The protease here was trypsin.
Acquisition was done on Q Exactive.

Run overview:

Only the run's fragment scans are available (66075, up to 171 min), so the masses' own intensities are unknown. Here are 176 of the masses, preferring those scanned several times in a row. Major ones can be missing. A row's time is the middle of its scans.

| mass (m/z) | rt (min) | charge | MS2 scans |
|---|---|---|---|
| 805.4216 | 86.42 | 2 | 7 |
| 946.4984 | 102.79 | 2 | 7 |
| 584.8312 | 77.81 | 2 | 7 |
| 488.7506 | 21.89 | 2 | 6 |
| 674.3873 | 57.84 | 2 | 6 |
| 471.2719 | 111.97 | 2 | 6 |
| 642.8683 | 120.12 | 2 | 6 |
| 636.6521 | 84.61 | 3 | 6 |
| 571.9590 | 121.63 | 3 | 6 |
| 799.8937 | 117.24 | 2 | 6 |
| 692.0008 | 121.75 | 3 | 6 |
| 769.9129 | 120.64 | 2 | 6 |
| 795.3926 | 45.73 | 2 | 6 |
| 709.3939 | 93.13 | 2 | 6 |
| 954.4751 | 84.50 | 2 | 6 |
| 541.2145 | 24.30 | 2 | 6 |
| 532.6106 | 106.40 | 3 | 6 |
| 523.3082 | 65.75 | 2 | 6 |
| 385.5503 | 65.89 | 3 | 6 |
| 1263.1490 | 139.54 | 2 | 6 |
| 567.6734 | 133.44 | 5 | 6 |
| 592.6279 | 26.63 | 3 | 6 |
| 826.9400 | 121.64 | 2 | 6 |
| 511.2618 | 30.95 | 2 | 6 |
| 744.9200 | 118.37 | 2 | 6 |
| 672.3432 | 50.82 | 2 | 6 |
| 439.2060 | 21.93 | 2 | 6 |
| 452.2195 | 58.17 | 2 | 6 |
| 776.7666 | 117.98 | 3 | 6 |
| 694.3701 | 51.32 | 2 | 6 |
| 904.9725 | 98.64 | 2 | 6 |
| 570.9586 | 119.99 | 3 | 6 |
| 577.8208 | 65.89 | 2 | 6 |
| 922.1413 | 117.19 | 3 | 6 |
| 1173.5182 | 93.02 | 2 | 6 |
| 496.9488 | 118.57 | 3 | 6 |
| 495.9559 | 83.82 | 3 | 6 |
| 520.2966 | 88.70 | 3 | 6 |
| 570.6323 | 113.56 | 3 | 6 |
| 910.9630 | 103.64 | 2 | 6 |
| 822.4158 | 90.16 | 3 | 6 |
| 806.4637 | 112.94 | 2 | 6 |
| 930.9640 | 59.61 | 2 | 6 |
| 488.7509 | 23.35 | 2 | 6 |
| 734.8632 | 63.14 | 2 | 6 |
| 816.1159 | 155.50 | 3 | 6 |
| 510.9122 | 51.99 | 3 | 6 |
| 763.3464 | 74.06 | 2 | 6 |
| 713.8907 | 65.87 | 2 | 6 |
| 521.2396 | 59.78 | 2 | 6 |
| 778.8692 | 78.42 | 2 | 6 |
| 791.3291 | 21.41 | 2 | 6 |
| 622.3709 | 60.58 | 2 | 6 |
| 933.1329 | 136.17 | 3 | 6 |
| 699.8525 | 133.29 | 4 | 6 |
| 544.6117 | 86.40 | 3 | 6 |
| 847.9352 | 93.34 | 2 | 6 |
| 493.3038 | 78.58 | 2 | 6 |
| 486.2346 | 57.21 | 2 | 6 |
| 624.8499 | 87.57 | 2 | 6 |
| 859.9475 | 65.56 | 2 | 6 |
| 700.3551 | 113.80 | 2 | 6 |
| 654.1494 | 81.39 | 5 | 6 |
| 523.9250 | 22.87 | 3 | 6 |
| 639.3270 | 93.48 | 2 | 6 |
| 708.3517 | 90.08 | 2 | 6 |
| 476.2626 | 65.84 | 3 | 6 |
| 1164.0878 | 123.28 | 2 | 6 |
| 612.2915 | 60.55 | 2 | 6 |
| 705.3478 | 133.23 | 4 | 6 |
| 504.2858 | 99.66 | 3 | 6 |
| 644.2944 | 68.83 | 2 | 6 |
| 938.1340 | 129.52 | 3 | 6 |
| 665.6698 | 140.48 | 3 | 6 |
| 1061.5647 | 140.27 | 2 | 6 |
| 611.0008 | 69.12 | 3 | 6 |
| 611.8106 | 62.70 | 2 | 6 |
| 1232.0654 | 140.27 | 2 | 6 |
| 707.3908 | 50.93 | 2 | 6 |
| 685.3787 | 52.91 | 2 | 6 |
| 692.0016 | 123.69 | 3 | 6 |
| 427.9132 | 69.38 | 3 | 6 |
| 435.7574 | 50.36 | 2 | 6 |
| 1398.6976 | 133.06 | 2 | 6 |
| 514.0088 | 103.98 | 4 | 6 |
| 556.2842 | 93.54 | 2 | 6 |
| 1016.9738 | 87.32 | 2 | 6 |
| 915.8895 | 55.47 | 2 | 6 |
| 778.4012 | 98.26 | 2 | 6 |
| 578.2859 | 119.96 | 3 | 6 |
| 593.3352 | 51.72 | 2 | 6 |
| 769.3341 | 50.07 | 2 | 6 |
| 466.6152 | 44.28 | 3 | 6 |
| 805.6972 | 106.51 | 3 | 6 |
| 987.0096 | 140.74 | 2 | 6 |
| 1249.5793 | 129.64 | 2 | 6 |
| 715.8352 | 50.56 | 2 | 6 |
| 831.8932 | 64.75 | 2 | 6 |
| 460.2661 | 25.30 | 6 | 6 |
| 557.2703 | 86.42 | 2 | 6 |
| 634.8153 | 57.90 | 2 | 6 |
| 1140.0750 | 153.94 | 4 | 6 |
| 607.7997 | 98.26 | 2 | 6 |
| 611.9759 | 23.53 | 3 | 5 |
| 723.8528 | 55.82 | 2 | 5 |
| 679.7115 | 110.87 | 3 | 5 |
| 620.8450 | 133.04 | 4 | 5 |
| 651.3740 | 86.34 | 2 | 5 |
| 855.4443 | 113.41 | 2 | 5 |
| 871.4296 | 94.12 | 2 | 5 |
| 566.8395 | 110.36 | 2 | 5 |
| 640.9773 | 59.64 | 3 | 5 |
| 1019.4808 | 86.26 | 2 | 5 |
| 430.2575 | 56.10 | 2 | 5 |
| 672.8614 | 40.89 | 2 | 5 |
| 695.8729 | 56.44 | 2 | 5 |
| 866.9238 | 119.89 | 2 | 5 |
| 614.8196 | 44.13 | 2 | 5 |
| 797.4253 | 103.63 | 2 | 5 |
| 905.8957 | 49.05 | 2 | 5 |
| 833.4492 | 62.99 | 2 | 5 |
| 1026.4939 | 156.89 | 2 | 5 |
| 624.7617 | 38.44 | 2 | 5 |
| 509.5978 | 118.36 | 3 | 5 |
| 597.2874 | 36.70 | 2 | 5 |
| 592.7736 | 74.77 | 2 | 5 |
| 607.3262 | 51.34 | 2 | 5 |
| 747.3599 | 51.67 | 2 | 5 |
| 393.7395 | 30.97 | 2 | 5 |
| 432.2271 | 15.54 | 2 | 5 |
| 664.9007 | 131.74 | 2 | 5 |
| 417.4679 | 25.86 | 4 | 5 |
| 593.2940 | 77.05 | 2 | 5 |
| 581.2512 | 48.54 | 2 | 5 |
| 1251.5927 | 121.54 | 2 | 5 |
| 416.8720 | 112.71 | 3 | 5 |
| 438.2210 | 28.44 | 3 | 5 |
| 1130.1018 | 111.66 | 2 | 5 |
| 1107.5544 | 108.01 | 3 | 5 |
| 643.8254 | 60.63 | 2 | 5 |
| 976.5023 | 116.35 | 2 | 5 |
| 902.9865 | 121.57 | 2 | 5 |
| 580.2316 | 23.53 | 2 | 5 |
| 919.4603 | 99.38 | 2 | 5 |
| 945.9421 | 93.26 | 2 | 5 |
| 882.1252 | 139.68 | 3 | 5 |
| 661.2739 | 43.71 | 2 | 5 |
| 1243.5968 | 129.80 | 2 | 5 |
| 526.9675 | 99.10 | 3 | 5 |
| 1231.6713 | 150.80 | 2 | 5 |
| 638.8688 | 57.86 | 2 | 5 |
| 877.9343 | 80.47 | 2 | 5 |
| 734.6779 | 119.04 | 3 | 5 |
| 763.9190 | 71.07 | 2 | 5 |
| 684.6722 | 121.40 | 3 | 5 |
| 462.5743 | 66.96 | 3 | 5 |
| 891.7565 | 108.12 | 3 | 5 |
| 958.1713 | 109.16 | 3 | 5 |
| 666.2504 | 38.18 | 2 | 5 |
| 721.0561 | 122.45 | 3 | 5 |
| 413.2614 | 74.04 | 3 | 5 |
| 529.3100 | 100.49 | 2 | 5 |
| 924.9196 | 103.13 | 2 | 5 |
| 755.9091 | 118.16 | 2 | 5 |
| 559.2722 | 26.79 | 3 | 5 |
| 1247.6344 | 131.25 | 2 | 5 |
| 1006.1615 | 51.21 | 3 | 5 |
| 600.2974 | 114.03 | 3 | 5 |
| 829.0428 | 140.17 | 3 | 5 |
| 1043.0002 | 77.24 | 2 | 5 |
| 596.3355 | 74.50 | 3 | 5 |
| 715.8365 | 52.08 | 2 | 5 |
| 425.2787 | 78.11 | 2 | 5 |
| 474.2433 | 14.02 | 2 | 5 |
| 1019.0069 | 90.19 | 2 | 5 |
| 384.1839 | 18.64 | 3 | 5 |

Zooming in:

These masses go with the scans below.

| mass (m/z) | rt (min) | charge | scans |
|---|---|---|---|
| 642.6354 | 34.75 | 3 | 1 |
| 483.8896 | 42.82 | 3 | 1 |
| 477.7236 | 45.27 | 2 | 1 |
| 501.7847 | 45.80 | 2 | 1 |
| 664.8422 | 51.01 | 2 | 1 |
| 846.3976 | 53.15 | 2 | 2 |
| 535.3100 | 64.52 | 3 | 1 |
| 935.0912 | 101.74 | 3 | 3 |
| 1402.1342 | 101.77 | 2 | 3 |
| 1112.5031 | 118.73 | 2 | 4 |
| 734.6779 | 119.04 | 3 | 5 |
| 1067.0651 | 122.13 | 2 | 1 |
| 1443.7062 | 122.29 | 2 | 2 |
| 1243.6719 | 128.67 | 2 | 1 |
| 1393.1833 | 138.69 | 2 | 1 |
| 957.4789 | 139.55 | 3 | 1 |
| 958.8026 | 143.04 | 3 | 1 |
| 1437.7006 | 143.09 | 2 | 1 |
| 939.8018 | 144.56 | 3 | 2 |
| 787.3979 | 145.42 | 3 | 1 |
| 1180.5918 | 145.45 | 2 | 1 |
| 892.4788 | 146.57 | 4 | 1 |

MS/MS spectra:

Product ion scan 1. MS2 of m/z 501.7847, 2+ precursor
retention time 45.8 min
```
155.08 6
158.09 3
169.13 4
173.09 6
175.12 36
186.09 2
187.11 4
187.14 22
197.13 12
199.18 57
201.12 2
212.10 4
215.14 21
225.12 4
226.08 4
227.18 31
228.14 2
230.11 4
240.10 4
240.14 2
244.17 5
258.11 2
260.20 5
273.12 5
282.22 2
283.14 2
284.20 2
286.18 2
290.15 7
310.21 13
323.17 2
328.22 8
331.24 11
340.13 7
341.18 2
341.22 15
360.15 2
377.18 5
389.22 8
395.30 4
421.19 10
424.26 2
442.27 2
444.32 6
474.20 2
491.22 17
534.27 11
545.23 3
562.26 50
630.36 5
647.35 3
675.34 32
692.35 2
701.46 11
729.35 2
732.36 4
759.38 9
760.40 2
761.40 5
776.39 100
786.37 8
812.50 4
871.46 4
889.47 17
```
Assignments: 776.39 [y7]; 199.18 [a2]; 562.26 [y5]; 175.12 [y1]; 675.34 [y6]; 227.18 [b2]; 187.14 [int(LT-CO)]; 215.14 [int(LT)]; 889.47 [y8]; 491.22 [y4]; 310.21 [b3-H2O]; 197.13 [int(LT-H2O)]; 328.22 [b3]; 290.15 [y2]; 377.18 [y3]; 273.12 [y2-NH3]; 871.46 [y8-H2O]; 545.23 [y5-NH3]; 158.09 [y1-NH3]; 286.18 [int(TLA)]; 186.09 [int(AN)]; 360.15 [y3-NH3]; 474.20 [y4-NH3]
Candidate: ILTLANSDR
Confidence in the match: 99%

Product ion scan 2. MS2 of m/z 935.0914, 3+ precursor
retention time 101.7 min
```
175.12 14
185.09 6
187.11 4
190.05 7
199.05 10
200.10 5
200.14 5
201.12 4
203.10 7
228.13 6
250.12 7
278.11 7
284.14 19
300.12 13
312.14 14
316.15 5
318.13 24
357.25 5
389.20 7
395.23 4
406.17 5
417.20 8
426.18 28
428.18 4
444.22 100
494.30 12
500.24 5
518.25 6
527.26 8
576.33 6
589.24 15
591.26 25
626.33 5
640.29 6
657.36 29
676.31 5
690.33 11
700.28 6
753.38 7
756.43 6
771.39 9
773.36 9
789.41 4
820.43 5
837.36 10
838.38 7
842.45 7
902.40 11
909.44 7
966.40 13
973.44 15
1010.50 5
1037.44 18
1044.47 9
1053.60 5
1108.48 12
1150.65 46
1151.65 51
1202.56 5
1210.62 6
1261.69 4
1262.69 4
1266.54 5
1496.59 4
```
Assignments: 444.22 [y4]; 318.13 [b3]; 175.12 [y1]; 300.12 [b3-H2O]; 771.39 [b8-H2O]; 417.20 [b4]; 203.10 [b2]; 389.20 [a4]; 518.25 [b5]; 185.09 [b2-H2O]; 316.15 [int(TDV)]; 500.24 [b5-H2O]; 676.31 [b7]
Candidate: TTDVTGTIAQFTSDDGSTAEMVMPGDR
Confidence in the match: 90%

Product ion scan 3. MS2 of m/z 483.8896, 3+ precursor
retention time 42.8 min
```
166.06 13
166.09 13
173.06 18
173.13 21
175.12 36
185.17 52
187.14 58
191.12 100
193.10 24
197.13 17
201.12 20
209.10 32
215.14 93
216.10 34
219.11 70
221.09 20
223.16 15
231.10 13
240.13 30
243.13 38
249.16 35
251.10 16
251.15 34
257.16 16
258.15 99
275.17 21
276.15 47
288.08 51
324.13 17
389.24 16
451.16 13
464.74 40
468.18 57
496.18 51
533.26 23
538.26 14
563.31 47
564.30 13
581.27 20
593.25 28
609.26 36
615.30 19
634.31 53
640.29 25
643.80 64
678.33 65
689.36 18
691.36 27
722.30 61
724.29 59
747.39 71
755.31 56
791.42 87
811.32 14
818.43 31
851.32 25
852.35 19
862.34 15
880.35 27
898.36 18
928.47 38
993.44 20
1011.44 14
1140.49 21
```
Assignments: 258.15 [y2-H2O]; 791.42 [y7]; 678.33 [y6]; 643.80 [y12²⁺]; 288.08 [int(GDD)]; 563.31 [y5]; 276.15 [y2]; 464.74 [y8²⁺]; 928.47 [y8]; 193.10 [a2]; 221.09 [b2]; 615.30 [y11²⁺]; 324.13 [int(DAH)]; 389.24 [y3]
Candidate: YGDDAHLDSSLEK
Confidence in the match: 99%

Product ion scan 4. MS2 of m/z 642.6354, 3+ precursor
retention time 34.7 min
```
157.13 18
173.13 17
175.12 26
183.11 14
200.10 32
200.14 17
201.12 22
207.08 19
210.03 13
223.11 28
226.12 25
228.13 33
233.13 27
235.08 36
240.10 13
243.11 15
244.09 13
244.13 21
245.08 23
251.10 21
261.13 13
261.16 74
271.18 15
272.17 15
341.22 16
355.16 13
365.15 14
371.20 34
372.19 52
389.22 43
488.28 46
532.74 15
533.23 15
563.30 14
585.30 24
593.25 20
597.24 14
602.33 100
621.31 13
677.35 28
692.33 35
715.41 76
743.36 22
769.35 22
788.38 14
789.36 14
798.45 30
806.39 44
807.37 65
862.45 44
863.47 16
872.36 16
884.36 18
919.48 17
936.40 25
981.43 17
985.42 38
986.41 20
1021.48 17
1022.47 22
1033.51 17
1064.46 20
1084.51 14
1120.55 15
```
Assignments: 602.33 [y5]; 715.41 [y6]; 261.16 [y2]; 807.37 [b7]; 372.19 [y3-NH3]; 488.28 [y4]; 862.45 [y7]; 389.22 [y3]; 235.08 [b2]; 692.33 [b6]; 371.20 [y3-H2O]; 228.13 [int(LN)]; 798.45 [y7-CH4SO]; 233.13 [int(M[+15.9949]L-CO)]; 936.40 [b8]; 585.30 [y5-NH3]; 245.08 [int(DE)]; 743.36 [b7-CH4SO]; 769.35 [b13²⁺]; 244.13 [y2-NH3]; 1064.46 [b9]; 207.08 [a2]; 200.14 [int(LN-CO)]; 532.74 [b9²⁺]; 243.11 [int(QN)]; 597.24 [b10-H2O²⁺]; 621.31 [precursor-CH4SO³⁺]; 261.13 [int(M[+15.9949]L)]
Candidate: M[+15.9949]STKEVDEQM[+15.9949]LNVQNK
Confidence in the match: 75%
Alternative assignments: M[+15.9949]STKEVDEQM[+15.9949]INVQNK (20%)

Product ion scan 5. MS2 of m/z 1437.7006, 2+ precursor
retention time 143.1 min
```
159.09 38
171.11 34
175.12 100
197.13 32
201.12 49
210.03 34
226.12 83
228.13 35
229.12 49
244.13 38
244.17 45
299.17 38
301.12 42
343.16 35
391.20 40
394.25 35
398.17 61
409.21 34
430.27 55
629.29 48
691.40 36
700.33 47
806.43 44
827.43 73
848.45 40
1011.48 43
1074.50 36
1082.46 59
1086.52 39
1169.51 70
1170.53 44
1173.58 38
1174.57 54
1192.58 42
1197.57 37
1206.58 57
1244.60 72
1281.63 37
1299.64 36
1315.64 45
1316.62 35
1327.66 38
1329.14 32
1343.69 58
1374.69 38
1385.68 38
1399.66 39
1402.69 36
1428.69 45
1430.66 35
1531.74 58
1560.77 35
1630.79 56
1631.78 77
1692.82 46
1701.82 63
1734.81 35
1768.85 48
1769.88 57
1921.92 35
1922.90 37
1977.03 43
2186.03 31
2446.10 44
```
Assignments: 827.43 [b8]; 1244.60 [b12]; 1701.82 [b17]; 1343.69 [y13]; 1630.79 [b16]; 430.27 [b4]; 201.12 [y2-H2O]; 1428.69 [precursor-H2O²⁺]; 1315.64 [b13]; 806.43 [y8]; 391.20 [int(FDK)]; 1173.58 [y11]; 1197.57 [b23-NH3²⁺]; 691.40 [y7]; 1402.69 [b14]; 1074.50 [b10]; 228.13 [int(VAG)]; 1921.92 [b19]
Candidate: KLSTPQGDC[+57.0215]SGLASEVAGYFDKVSSALS
Confidence in the match: 90%

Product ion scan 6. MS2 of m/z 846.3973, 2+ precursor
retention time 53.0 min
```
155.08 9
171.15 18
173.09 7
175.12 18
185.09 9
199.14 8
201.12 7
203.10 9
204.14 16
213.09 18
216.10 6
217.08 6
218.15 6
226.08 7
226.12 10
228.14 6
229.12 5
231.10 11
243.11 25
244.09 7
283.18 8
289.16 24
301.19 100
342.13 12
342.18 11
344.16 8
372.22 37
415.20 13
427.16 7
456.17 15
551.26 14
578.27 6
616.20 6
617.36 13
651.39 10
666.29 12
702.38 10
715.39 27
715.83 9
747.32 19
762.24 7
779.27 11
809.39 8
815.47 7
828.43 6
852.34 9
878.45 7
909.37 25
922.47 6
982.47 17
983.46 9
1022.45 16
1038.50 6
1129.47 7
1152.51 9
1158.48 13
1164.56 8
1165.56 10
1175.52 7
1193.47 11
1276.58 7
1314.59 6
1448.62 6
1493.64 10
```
Assignments: 301.19 [y3]; 372.22 [y4]; 747.32 [y13²⁺]; 171.15 [a2]; 204.14 [y2]; 456.17 [int(PDEN)]; 415.20 [int(PM[+15.9949]VA)]; 342.13 [int(PDE)]; 779.27 [int(PDENC[+57.0215]Y)]; 226.12 [int(APG)]; 1493.64 [y13]; 1152.51 [y10]; 199.14 [b2]; 344.16 [int(PM[+15.9949]V)]; 283.18 [y3-H2O]; 878.45 [y8]; 616.20 [int(PDENC[+57.0215])]
Candidate: VVPDENC[+57.0215]YPM[+15.9949]VAPGK
Confidence in the match: 99%

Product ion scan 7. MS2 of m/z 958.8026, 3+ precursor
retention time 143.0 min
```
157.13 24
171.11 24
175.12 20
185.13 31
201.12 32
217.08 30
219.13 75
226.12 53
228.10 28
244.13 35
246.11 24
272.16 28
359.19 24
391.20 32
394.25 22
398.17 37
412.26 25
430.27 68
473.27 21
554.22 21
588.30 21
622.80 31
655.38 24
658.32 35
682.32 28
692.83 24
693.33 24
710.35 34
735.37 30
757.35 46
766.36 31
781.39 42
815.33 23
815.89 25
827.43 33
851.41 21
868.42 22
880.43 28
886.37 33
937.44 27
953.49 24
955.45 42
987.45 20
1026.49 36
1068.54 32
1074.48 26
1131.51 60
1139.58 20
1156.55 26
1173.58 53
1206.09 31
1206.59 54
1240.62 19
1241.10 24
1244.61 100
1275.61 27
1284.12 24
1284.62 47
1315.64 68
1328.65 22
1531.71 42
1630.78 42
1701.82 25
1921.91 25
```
Same neutral mass as scan 5, in a different charge state and at about the same time. Shared peaks include that scan's b8, b10, b12, b13, b16, b17, b19 and y11.
Assignments: 1244.61 [b12]; 219.13 [y2]; 430.27 [b4]; 1315.64 [b13]; 1131.51 [b11]; 1206.59 [b23²⁺ isotope]; 226.12 [int(PQ)]; 1173.58 [y11]; 1284.62 [b25-NH3²⁺]; 757.35 [b15-H2O²⁺]; 1531.71 [b15]; 1630.78 [b16]; 398.17 [int(PQGD)]; 1026.49 [b20-NH3²⁺]; 658.32 [b13²⁺]; 244.13 [int(DK)]; 827.43 [b8]; 391.20 [int(FDK)]; 201.12 [y2-H2O]; 185.13 [int(LA)]; 1206.09 [b23²⁺]; 766.36 [b15²⁺]; 622.80 [b12²⁺]; 217.08 [int(SE)]; 228.10 [int(SSA-H2O)]; 272.16 [y3-H2O]; 1156.55 [b22²⁺]; 1074.48 [b10]; 815.89 [b16²⁺]; 1921.91 [b19]; 412.26 [b4-H2O]; 1701.82 [b17]; 1241.10 [b24-NH3²⁺]; 655.38 [b6]; 1284.12 [b25-H2O²⁺]; 953.49 [y9]; 359.19 [y4-H2O]; 246.11 [int(SSA)]; 693.33 [b14-NH3²⁺]; 157.13 [int(LA-CO)]; 692.83 [b14-H2O²⁺]; 171.11 [int(GL)]; 1328.65 [b26²⁺]; 851.41 [b17²⁺]; 987.45 [b9]
Candidate: KLSTPQGDC[+57.0215]SGLASEVAGYFDKVSSALS
Confidence in the match: 99%

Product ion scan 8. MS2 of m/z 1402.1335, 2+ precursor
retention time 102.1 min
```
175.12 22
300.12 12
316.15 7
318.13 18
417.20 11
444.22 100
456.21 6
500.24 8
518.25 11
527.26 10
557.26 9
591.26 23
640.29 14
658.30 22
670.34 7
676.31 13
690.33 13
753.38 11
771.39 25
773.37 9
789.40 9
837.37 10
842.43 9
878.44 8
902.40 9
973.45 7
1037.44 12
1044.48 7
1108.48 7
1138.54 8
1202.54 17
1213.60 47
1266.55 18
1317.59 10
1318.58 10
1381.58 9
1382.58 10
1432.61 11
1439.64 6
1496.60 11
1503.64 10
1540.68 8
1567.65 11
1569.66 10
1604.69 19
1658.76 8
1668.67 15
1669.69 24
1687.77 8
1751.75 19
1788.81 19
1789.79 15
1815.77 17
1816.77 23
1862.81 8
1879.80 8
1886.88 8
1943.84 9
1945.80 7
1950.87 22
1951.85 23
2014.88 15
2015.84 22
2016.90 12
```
Same neutral mass as scan 2, at another charge and at about the same time. Recurring here: scan 2's b3, b4, b5, b7, y1 and y4.
Assignments: 444.22 [y4]; 771.39 [b8-H2O]; 1816.77 [y17 isotope]; 658.30 [b7-H2O]; 175.12 [y1]; 318.13 [b3]; 1815.77 [y17]; 1668.67 [y16]; 2014.88 [y19]; 676.31 [b7]; 300.12 [b3-H2O]; 1567.65 [y15]; 417.20 [b4]; 518.25 [b5]; 789.40 [b8]; 842.43 [b9-H2O]; 557.26 [b6-H2O]; 1943.84 [y18]; 500.24 [b5-H2O]; 316.15 [int(TDV)]
Candidate: TTDVTGTIAQFTSDDGSTAEMVMPGDR
Confidence in the match: 90%

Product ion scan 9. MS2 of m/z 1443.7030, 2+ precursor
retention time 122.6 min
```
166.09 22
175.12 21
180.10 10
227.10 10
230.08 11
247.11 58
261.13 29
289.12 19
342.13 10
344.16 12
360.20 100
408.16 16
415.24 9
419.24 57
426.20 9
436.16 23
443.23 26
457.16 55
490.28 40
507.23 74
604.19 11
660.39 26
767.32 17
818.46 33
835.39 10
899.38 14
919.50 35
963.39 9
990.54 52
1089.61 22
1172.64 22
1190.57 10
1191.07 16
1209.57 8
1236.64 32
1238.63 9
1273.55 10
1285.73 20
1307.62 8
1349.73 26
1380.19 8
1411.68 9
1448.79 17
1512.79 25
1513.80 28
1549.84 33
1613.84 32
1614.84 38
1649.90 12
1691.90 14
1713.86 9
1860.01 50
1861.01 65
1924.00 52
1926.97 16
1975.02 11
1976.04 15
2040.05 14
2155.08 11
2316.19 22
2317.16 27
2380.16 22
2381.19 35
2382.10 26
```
Assignments: 360.20 [int(IM[+15.9949]V)]; 419.24 [y3]; 457.16 [int(PEDD)]; 990.54 [y10]; 490.28 [y4]; 1614.84 [y15 isotope]; 919.50 [y9]; 818.46 [y8]; 1549.84 [y15-CH4SO]; 1236.64 [y12]; 1613.84 [y15]; 1513.80 [y14 isotope]; 660.39 [y6]; 1349.73 [y13]; 1512.79 [y14]; 1089.61 [y11]; 1172.64 [y12-CH4SO]; 175.12 [y1]; 1285.73 [y13-CH4SO]; 1448.79 [y14-CH4SO]; 342.13 [int(PED)]; 1411.68 [precursor-CH4SO²⁺]
Candidate: VMLMPEDDPNMTYIM[+15.9949]VATGTGIAPFR
Confidence in the match: 90%

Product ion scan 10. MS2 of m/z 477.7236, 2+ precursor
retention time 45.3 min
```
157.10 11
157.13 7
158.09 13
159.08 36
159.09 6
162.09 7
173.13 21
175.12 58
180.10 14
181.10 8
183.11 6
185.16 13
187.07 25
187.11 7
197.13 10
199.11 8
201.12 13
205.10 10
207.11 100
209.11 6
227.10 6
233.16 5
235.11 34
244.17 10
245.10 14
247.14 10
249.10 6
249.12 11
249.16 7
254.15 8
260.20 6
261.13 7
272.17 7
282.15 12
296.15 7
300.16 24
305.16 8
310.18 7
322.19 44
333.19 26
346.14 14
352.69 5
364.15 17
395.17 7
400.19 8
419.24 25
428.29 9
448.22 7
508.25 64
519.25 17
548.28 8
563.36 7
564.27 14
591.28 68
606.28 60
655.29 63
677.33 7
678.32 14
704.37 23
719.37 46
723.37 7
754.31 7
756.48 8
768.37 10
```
Assignments: 508.25 [y4]; 655.29 [y5]; 175.12 [y1]; 322.19 [y2]; 159.08 [a2]; 187.07 [b2]; 300.16 [b3]; 704.37 [y6-CH4SO]; 158.09 [y1-NH3]; 282.15 [b3-H2O]; 768.37 [y6]; 305.16 [y2-NH3]
Candidate: DAIM[+15.9949]GEFR
Confidence in the match: 99%

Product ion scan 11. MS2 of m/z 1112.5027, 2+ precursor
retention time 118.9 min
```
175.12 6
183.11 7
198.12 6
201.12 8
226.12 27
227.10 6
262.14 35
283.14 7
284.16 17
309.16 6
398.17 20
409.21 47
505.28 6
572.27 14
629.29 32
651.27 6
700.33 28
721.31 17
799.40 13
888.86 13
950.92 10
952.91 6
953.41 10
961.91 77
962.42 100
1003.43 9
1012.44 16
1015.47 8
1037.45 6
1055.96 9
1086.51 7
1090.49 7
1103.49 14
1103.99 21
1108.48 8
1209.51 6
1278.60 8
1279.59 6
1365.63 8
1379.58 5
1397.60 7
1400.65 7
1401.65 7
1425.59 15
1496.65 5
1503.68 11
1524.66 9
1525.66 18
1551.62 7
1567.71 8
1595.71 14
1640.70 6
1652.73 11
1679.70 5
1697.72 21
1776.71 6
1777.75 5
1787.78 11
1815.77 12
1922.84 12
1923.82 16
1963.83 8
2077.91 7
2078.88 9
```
Assignments: 962.42 [y18²⁺ isotope]; 961.91 [y18²⁺]; 409.21 [y3]; 262.14 [y2]; 629.29 [y5]; 700.33 [y6]; 226.12 [int(PQ)]; 1697.72 [y16]; 1103.99 [precursor-NH3²⁺]; 721.31 [b7]; 284.16 [b3-H2O]; 1012.44 [y19²⁺]; 1425.59 [b14]; 1103.49 [precursor-H2O²⁺]; 1595.71 [b16]; 572.27 [y4]; 799.40 [y7]; 1815.77 [b18]; 1922.84 [y18]; 1652.73 [b17]; 1503.68 [y14]; 953.41 [y18-NH3²⁺]; 1003.43 [y19-H2O²⁺]; 1524.66 [b15]; 1055.96 [y20²⁺]; 1015.47 [y9]; 201.12 [b2]; 1567.71 [a16]; 283.14 [int(PQG)]; 1086.51 [y10]; 1397.60 [a14]; 183.11 [b2-H2O]; 952.91 [y18-H2O²⁺]; 1209.51 [b12]; 1640.70 [y15]; 198.12 [int(PQ-CO)]; 1679.70 [y16-H2O]
Candidate: LSTPQGDC[+57.0215]SGLASEVAGYFDK with a sodium ion in place of a proton (+21.982 Da); the site is not settled
Confidence in the match: 90%

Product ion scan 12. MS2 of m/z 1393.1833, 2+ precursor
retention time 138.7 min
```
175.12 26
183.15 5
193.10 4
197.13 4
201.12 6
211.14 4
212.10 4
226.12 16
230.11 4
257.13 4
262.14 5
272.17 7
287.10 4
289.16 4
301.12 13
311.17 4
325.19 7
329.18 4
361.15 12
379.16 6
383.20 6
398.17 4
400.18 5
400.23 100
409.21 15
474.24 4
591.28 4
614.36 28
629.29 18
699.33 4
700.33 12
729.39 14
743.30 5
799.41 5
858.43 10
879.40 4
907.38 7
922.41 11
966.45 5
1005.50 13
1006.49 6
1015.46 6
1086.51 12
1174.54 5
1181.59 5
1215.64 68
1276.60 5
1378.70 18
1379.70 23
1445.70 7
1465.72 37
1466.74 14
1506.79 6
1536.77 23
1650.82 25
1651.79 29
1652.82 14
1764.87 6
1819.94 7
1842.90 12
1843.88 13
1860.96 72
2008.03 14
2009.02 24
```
Assignments: no assignments
Candidate: no confident match

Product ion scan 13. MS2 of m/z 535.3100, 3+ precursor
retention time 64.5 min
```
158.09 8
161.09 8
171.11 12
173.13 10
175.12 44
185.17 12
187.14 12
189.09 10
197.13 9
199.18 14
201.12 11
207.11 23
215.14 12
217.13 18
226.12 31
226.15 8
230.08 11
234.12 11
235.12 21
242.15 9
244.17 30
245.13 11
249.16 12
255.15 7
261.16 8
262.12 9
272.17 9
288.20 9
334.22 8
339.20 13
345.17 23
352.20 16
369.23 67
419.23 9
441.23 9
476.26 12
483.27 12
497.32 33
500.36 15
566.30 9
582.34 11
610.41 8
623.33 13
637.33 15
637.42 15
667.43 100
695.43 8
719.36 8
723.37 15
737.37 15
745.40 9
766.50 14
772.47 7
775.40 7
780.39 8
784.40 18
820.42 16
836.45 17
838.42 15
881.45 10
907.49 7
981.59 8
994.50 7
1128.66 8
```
Assignments: 667.43 [y6]; 369.23 [y3]; 175.12 [y1]; 497.32 [y4]; 226.12 [int(PQ)]; 345.17 [b3-H2O]; 235.12 [b2]; 352.20 [y3-NH3]; 820.42 [b7-H2O]; 838.42 [b7]; 737.37 [b6]; 766.50 [y7]; 339.20 [int(PQL)]; 623.33 [b5]; 476.26 [b4]; 249.16 [y4²⁺]; 171.11 [int(GI)]; 234.12 [int(FN-CO)]; 201.12 [int(TV)]; 173.13 [int(TV-CO)]; 272.17 [y2]; 262.12 [int(FN)]; 242.15 [int(QL)]; 610.41 [y5]; 1128.66 [y10]; 261.16 [int(LF)]; 158.09 [y1-NH3]; 981.59 [y9]; 226.15 [int(KP)]; 334.22 [y6²⁺]; 719.36 [b6-H2O]; 994.50 [b9]; 255.15 [y2-NH3]
Candidate: HPQLFNTVGIKPPR
Confidence in the match: 99%

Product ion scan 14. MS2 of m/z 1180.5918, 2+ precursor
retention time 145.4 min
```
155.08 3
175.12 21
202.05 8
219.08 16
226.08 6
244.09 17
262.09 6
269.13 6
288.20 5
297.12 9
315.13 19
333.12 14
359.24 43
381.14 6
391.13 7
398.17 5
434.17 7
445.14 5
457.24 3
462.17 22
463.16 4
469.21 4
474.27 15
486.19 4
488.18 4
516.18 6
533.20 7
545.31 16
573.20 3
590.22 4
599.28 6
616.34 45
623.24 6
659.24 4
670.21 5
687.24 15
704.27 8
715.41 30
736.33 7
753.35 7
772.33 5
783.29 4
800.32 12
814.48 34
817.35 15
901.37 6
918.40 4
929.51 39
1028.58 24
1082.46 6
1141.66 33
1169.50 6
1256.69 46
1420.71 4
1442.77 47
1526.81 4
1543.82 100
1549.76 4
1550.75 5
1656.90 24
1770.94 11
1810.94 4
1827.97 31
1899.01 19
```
Assignments: no assignments
Candidate: no peptide assigned

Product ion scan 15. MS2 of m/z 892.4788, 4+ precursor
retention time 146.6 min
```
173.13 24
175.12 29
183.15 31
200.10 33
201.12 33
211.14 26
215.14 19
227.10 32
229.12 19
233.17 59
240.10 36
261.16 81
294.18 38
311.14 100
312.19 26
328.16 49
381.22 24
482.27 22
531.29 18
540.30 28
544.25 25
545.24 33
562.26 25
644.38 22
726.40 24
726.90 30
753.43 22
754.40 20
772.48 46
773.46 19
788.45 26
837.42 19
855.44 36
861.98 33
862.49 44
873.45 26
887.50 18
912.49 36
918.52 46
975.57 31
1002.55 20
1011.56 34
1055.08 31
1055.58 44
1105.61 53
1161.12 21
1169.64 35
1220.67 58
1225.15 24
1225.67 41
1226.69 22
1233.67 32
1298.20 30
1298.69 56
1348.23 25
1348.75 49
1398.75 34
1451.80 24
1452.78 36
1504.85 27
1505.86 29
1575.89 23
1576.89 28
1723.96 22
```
Assignments: no assignments
Candidate: unknown

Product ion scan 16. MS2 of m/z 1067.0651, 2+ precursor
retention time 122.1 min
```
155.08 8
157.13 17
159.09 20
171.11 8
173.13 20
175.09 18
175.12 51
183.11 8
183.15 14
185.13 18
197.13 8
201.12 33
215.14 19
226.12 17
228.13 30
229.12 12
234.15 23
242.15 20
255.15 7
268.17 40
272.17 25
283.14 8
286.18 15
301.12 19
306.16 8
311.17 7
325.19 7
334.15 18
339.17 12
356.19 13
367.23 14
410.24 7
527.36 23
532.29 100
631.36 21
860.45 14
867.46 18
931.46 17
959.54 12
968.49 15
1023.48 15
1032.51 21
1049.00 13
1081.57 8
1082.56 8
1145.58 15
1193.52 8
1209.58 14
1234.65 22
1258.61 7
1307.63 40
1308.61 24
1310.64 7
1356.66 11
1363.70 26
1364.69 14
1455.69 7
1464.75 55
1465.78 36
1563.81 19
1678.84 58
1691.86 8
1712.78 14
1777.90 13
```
Assignments: 532.29 [y4]; 1678.84 [y14]; 1464.75 [y12]; 175.12 [y1]; 1363.70 [y11]; 272.17 [y2]; 1234.65 [y10]; 631.36 [y5]; 242.15 [b3]; 1563.81 [y13]; 356.19 [b4]; 1777.90 [y15]; 339.17 [b4-NH3]; 959.54 [y8]; 255.15 [y2-NH3]; 1258.61 [b12-NH3]
Candidate: GALNVDVTEFQTNLVPYPR
Confidence in the match: 99%

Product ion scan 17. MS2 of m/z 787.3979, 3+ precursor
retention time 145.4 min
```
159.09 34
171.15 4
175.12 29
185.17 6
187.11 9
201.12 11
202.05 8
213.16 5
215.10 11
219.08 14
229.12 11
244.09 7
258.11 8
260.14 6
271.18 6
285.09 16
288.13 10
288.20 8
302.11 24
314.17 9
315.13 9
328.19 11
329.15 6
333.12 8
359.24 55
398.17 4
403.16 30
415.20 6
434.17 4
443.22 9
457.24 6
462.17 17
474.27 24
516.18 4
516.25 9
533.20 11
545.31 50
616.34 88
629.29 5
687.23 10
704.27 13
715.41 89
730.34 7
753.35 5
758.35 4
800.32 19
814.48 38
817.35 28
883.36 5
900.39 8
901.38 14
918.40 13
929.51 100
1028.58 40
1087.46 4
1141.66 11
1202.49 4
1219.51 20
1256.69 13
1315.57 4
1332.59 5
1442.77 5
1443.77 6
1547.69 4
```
Assignments: no assignments
Candidate: not identified

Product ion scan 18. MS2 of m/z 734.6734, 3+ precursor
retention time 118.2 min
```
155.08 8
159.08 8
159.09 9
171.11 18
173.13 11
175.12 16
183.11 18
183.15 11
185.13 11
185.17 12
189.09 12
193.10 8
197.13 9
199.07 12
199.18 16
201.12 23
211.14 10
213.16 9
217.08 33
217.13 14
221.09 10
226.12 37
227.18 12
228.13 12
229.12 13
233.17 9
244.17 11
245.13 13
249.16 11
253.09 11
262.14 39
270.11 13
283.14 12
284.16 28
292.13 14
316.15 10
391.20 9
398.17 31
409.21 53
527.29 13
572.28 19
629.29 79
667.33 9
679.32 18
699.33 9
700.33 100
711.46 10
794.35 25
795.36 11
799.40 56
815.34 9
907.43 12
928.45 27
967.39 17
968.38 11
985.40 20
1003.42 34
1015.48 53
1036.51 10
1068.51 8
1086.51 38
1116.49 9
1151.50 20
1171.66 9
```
Against scan 11, the neutral mass is about 21.99 Da lighter. Recurring here: that scan's y2, y3, y4, y5, y6, y7, y9 and y10. Shifted by that mass: that scan's b7 to 699.33.
Assignments: 700.33 [y6]; 629.29 [y5]; 799.40 [y7]; 409.21 [y3]; 1015.48 [y9]; 262.14 [y2]; 1086.51 [y10]; 226.12 [int(PQ)]; 1003.42 [b10]; 217.08 [int(SE)]; 398.17 [int(PQGD)]; 284.16 [b3-H2O]; 928.45 [y8]; 201.12 [b2]; 985.40 [b10-H2O]; 572.28 [y4]; 183.11 [b2-H2O]; 171.11 [int(GL)]; 292.13 [int(AGY)]; 229.12 [int(EV)]; 199.07 [int(SE-H2O)]; 189.09 [int(ST)]; 283.14 [int(PQG)]; 228.13 [int(VAG)]; 185.13 [int(LA)]; 173.13 [a2]; 316.15 [int(SEV)]; 221.09 [int(GY)]; 1116.49 [b11]; 699.33 [b7]; 391.20 [y3-H2O]; 159.08 [int(AS)]; 193.10 [int(GY-CO)]; 1068.51 [y10-H2O]
Candidate: LSTPQGDC[+57.0215]SGLASEVAGYFDK
Confidence in the match: 99%

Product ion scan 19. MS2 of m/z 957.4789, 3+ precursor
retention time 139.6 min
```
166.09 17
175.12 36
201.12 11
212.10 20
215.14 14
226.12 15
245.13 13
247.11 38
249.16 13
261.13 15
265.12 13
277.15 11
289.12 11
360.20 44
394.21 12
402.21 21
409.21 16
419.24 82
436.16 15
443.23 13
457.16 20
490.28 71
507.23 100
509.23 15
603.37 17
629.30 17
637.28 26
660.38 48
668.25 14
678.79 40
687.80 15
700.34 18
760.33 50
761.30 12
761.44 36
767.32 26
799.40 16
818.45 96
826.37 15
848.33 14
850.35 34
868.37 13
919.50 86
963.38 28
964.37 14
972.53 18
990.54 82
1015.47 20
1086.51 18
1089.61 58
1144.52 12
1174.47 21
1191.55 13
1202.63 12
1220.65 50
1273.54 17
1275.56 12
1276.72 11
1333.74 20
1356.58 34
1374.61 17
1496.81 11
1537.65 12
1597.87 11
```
Compared with scan 9, this peptide measures about 15.98 Da lighter. Recurring here: scan 9's y1, y3, y4, y6, y8, y9, y10 and y11. Shifted by that mass: that scan's y12 to 1220.65, y13 to 1333.74, y14 to 1496.81, y15 to 1597.87.
Assignments: 818.45 [y8]; 919.50 [y9]; 990.54 [y10]; 419.24 [y3]; 490.28 [y4]; 1089.61 [y11]; 1220.65 [y12]; 660.38 [y6]; 247.11 [int(TY-H2O)]; 175.12 [y1]; 761.44 [y7]; 1356.58 [b12-H2O]; 402.21 [y3-NH3]; 212.10 [int(PN)]; 457.16 [int(PEDD)]; 1333.74 [y13]; 972.53 [y10-H2O]; 1273.54 [b11]; 603.37 [y5]; 668.25 [int(PEDDPN)]; 265.12 [int(TY)]; 245.13 [int(ML)]; 249.16 [int(YI-CO)]; 1537.65 [b13]; 1202.63 [y12-H2O]; 277.15 [int(YI)]; 1496.81 [y14]; 1597.87 [y15]
Candidate: VMLMPEDDPNMTYIMVATGTGIAPFR
Confidence in the match: 90%

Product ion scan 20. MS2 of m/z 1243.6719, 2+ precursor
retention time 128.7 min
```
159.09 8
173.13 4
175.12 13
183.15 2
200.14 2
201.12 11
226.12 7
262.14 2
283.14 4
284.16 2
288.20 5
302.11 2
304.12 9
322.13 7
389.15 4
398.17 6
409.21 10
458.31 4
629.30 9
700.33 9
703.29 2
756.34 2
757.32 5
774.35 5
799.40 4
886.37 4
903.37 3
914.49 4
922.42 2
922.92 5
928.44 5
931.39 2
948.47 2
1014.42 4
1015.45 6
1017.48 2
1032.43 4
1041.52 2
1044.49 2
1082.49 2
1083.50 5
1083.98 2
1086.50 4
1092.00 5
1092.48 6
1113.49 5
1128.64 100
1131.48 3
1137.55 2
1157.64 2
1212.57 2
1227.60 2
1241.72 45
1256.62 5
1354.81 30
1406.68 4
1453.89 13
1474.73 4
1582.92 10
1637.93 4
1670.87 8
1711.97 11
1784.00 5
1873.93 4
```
Assignments: 1128.64 [y11]; 1241.72 [y12]; 1354.81 [y13]; 175.12 [y1]; 1711.97 [y16]; 201.12 [b2]; 1582.92 [y15]; 159.09 [immonium W]; 757.32 [b7-H2O]; 288.20 [y2]; 173.13 [a2]; 886.37 [b8-H2O]; 389.15 [int(WDS)]; 458.31 [y4]; 302.11 [int(WD)]
Candidate: TVWDSDAEEVILPSSTGQLGILR
Confidence in the match: 90%

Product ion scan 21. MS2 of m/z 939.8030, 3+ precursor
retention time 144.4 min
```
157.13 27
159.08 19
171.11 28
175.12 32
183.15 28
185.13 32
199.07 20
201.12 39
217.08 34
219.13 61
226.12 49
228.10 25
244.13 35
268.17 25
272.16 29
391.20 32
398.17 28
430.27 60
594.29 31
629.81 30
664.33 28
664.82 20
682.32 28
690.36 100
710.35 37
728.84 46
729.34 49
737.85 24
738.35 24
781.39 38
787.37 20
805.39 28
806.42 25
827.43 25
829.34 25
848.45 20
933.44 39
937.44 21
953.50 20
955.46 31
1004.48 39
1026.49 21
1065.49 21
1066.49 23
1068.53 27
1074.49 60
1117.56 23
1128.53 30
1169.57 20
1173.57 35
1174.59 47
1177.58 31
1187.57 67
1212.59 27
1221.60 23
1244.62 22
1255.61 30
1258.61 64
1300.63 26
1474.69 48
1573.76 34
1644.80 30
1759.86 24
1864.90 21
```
Compared with scan 7, the neutral mass is about 57.00 Da lighter. The peaks in common include scan 7's b4, b8, y2, y9 and y11. Shifted by that mass, divided by the ion's charge: scan 7's b12²⁺ to 594.29, b13²⁺ to 629.81, b15 to 1474.69, b15²⁺ to 737.85, b16 to 1573.76.
Assignments: 1187.57 [b12]; 1258.61 [b13]; 219.13 [y2]; 1074.49 [b11]; 430.27 [b4]; 729.34 [b15-NH3²⁺]; 226.12 [int(PQ)]; 1474.69 [b15]; 1174.59 [y11 isotope]; 728.84 [b15-H2O²⁺]; 201.12 [y2-H2O]; 1173.57 [y11]; 244.13 [int(DK)]; 217.08 [int(SE)]; 1573.76 [b16]; 185.13 [int(LA)]; 391.20 [int(FDK)]; 1177.58 [b23²⁺]; 594.29 [b12²⁺]; 1644.80 [b17]; 1255.61 [b25-H2O²⁺]; 629.81 [b13²⁺]; 272.16 [y3-H2O]; 171.11 [int(GL)]; 664.33 [b14-H2O²⁺]; 398.17 [int(PQGD)]; 157.13 [int(LA-CO)]; 1212.59 [b24-NH3²⁺]; 827.43 [b8]; 806.42 [y8]; 738.35 [b15²⁺ isotope]; 737.85 [b15²⁺]; 1244.62 [y12]; 1864.90 [b19]; 199.07 [int(SE-H2O)]; 1169.57 [b12-H2O]; 953.50 [y9]; 787.37 [b16²⁺]; 664.82 [b14-NH3²⁺]; 159.08 [int(AS)]
Candidate: KLSTPQGDCSGLASEVAGYFDKVSSALS
Confidence in the match: 90%

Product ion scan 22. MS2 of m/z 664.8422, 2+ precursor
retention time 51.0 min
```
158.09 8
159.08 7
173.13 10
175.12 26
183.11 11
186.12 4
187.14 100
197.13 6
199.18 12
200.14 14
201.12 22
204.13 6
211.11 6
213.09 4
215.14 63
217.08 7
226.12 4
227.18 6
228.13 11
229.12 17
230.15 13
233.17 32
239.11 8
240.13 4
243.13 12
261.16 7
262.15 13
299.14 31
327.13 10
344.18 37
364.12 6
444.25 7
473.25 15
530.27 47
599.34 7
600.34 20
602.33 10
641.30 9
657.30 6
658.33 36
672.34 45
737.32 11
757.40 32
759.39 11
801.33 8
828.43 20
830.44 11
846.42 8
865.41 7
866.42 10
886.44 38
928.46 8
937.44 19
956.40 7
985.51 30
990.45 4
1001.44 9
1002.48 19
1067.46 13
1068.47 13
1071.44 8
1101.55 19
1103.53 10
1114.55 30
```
Assignments: 187.14 [a2]; 215.14 [b2]; 530.27 [y6]; 886.44 [y9]; 344.18 [b3]; 658.33 [y7]; 757.40 [y8]; 985.51 [y10]; 1114.55 [y11]; 175.12 [y1]; 201.12 [int(EV-CO)]; 229.12 [int(EV)]; 473.25 [y5]; 200.14 [int(VQ-CO)]; 243.13 [int(LE)]; 228.13 [int(VQ)]; 641.30 [y7-NH3]; 158.09 [y1-NH3]; 197.13 [b2-H2O]; 211.11 [int(EV-H2O)]
Candidate: TLEVEVQGPGSGR
Confidence in the match: 99%

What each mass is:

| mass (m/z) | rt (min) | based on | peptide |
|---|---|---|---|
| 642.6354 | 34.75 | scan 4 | M[+15.9949]STKEVDEQM[+15.9949]LNVQNK (I or L uncertain) |
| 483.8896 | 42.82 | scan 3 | YGDDAHLDSSLEK |
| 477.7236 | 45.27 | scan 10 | DAIM[+15.9949]GEFR |
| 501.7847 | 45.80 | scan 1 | ILTLANSDR |
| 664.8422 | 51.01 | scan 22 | TLEVEVQGPGSGR |
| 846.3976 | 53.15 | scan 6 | VVPDENC[+57.0215]YPM[+15.9949]VAPGK |
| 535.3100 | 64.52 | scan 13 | HPQLFNTVGIKPPR |
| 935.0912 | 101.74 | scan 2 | TTDVTGTIAQFTSDDGSTAEMVMPGDR |
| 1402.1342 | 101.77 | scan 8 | TTDVTGTIAQFTSDDGSTAEMVMPGDR |
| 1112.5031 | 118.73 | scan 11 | LSTPQGDC[+57.0215]SGLASEVAGYFDK with a sodium ion in place of a proton (+21.982 Da); the site is not settled |
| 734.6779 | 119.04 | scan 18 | LSTPQGDC[+57.0215]SGLASEVAGYFDK |
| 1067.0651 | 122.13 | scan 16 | GALNVDVTEFQTNLVPYPR |
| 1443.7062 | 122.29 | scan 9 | VMLMPEDDPNMTYIM[+15.9949]VATGTGIAPFR |
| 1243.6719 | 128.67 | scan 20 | TVWDSDAEEVILPSSTGQLGILR |
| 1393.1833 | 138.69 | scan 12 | unknown |
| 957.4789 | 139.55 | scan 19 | VMLMPEDDPNMTYIMVATGTGIAPFR |
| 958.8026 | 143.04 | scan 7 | KLSTPQGDC[+57.0215]SGLASEVAGYFDKVSSALS |
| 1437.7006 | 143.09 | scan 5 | KLSTPQGDC[+57.0215]SGLASEVAGYFDKVSSALS |
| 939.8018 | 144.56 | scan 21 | KLSTPQGDCSGLASEVAGYFDKVSSALS |
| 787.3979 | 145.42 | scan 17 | unknown |
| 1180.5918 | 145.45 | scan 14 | unknown |
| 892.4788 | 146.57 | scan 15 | unknown |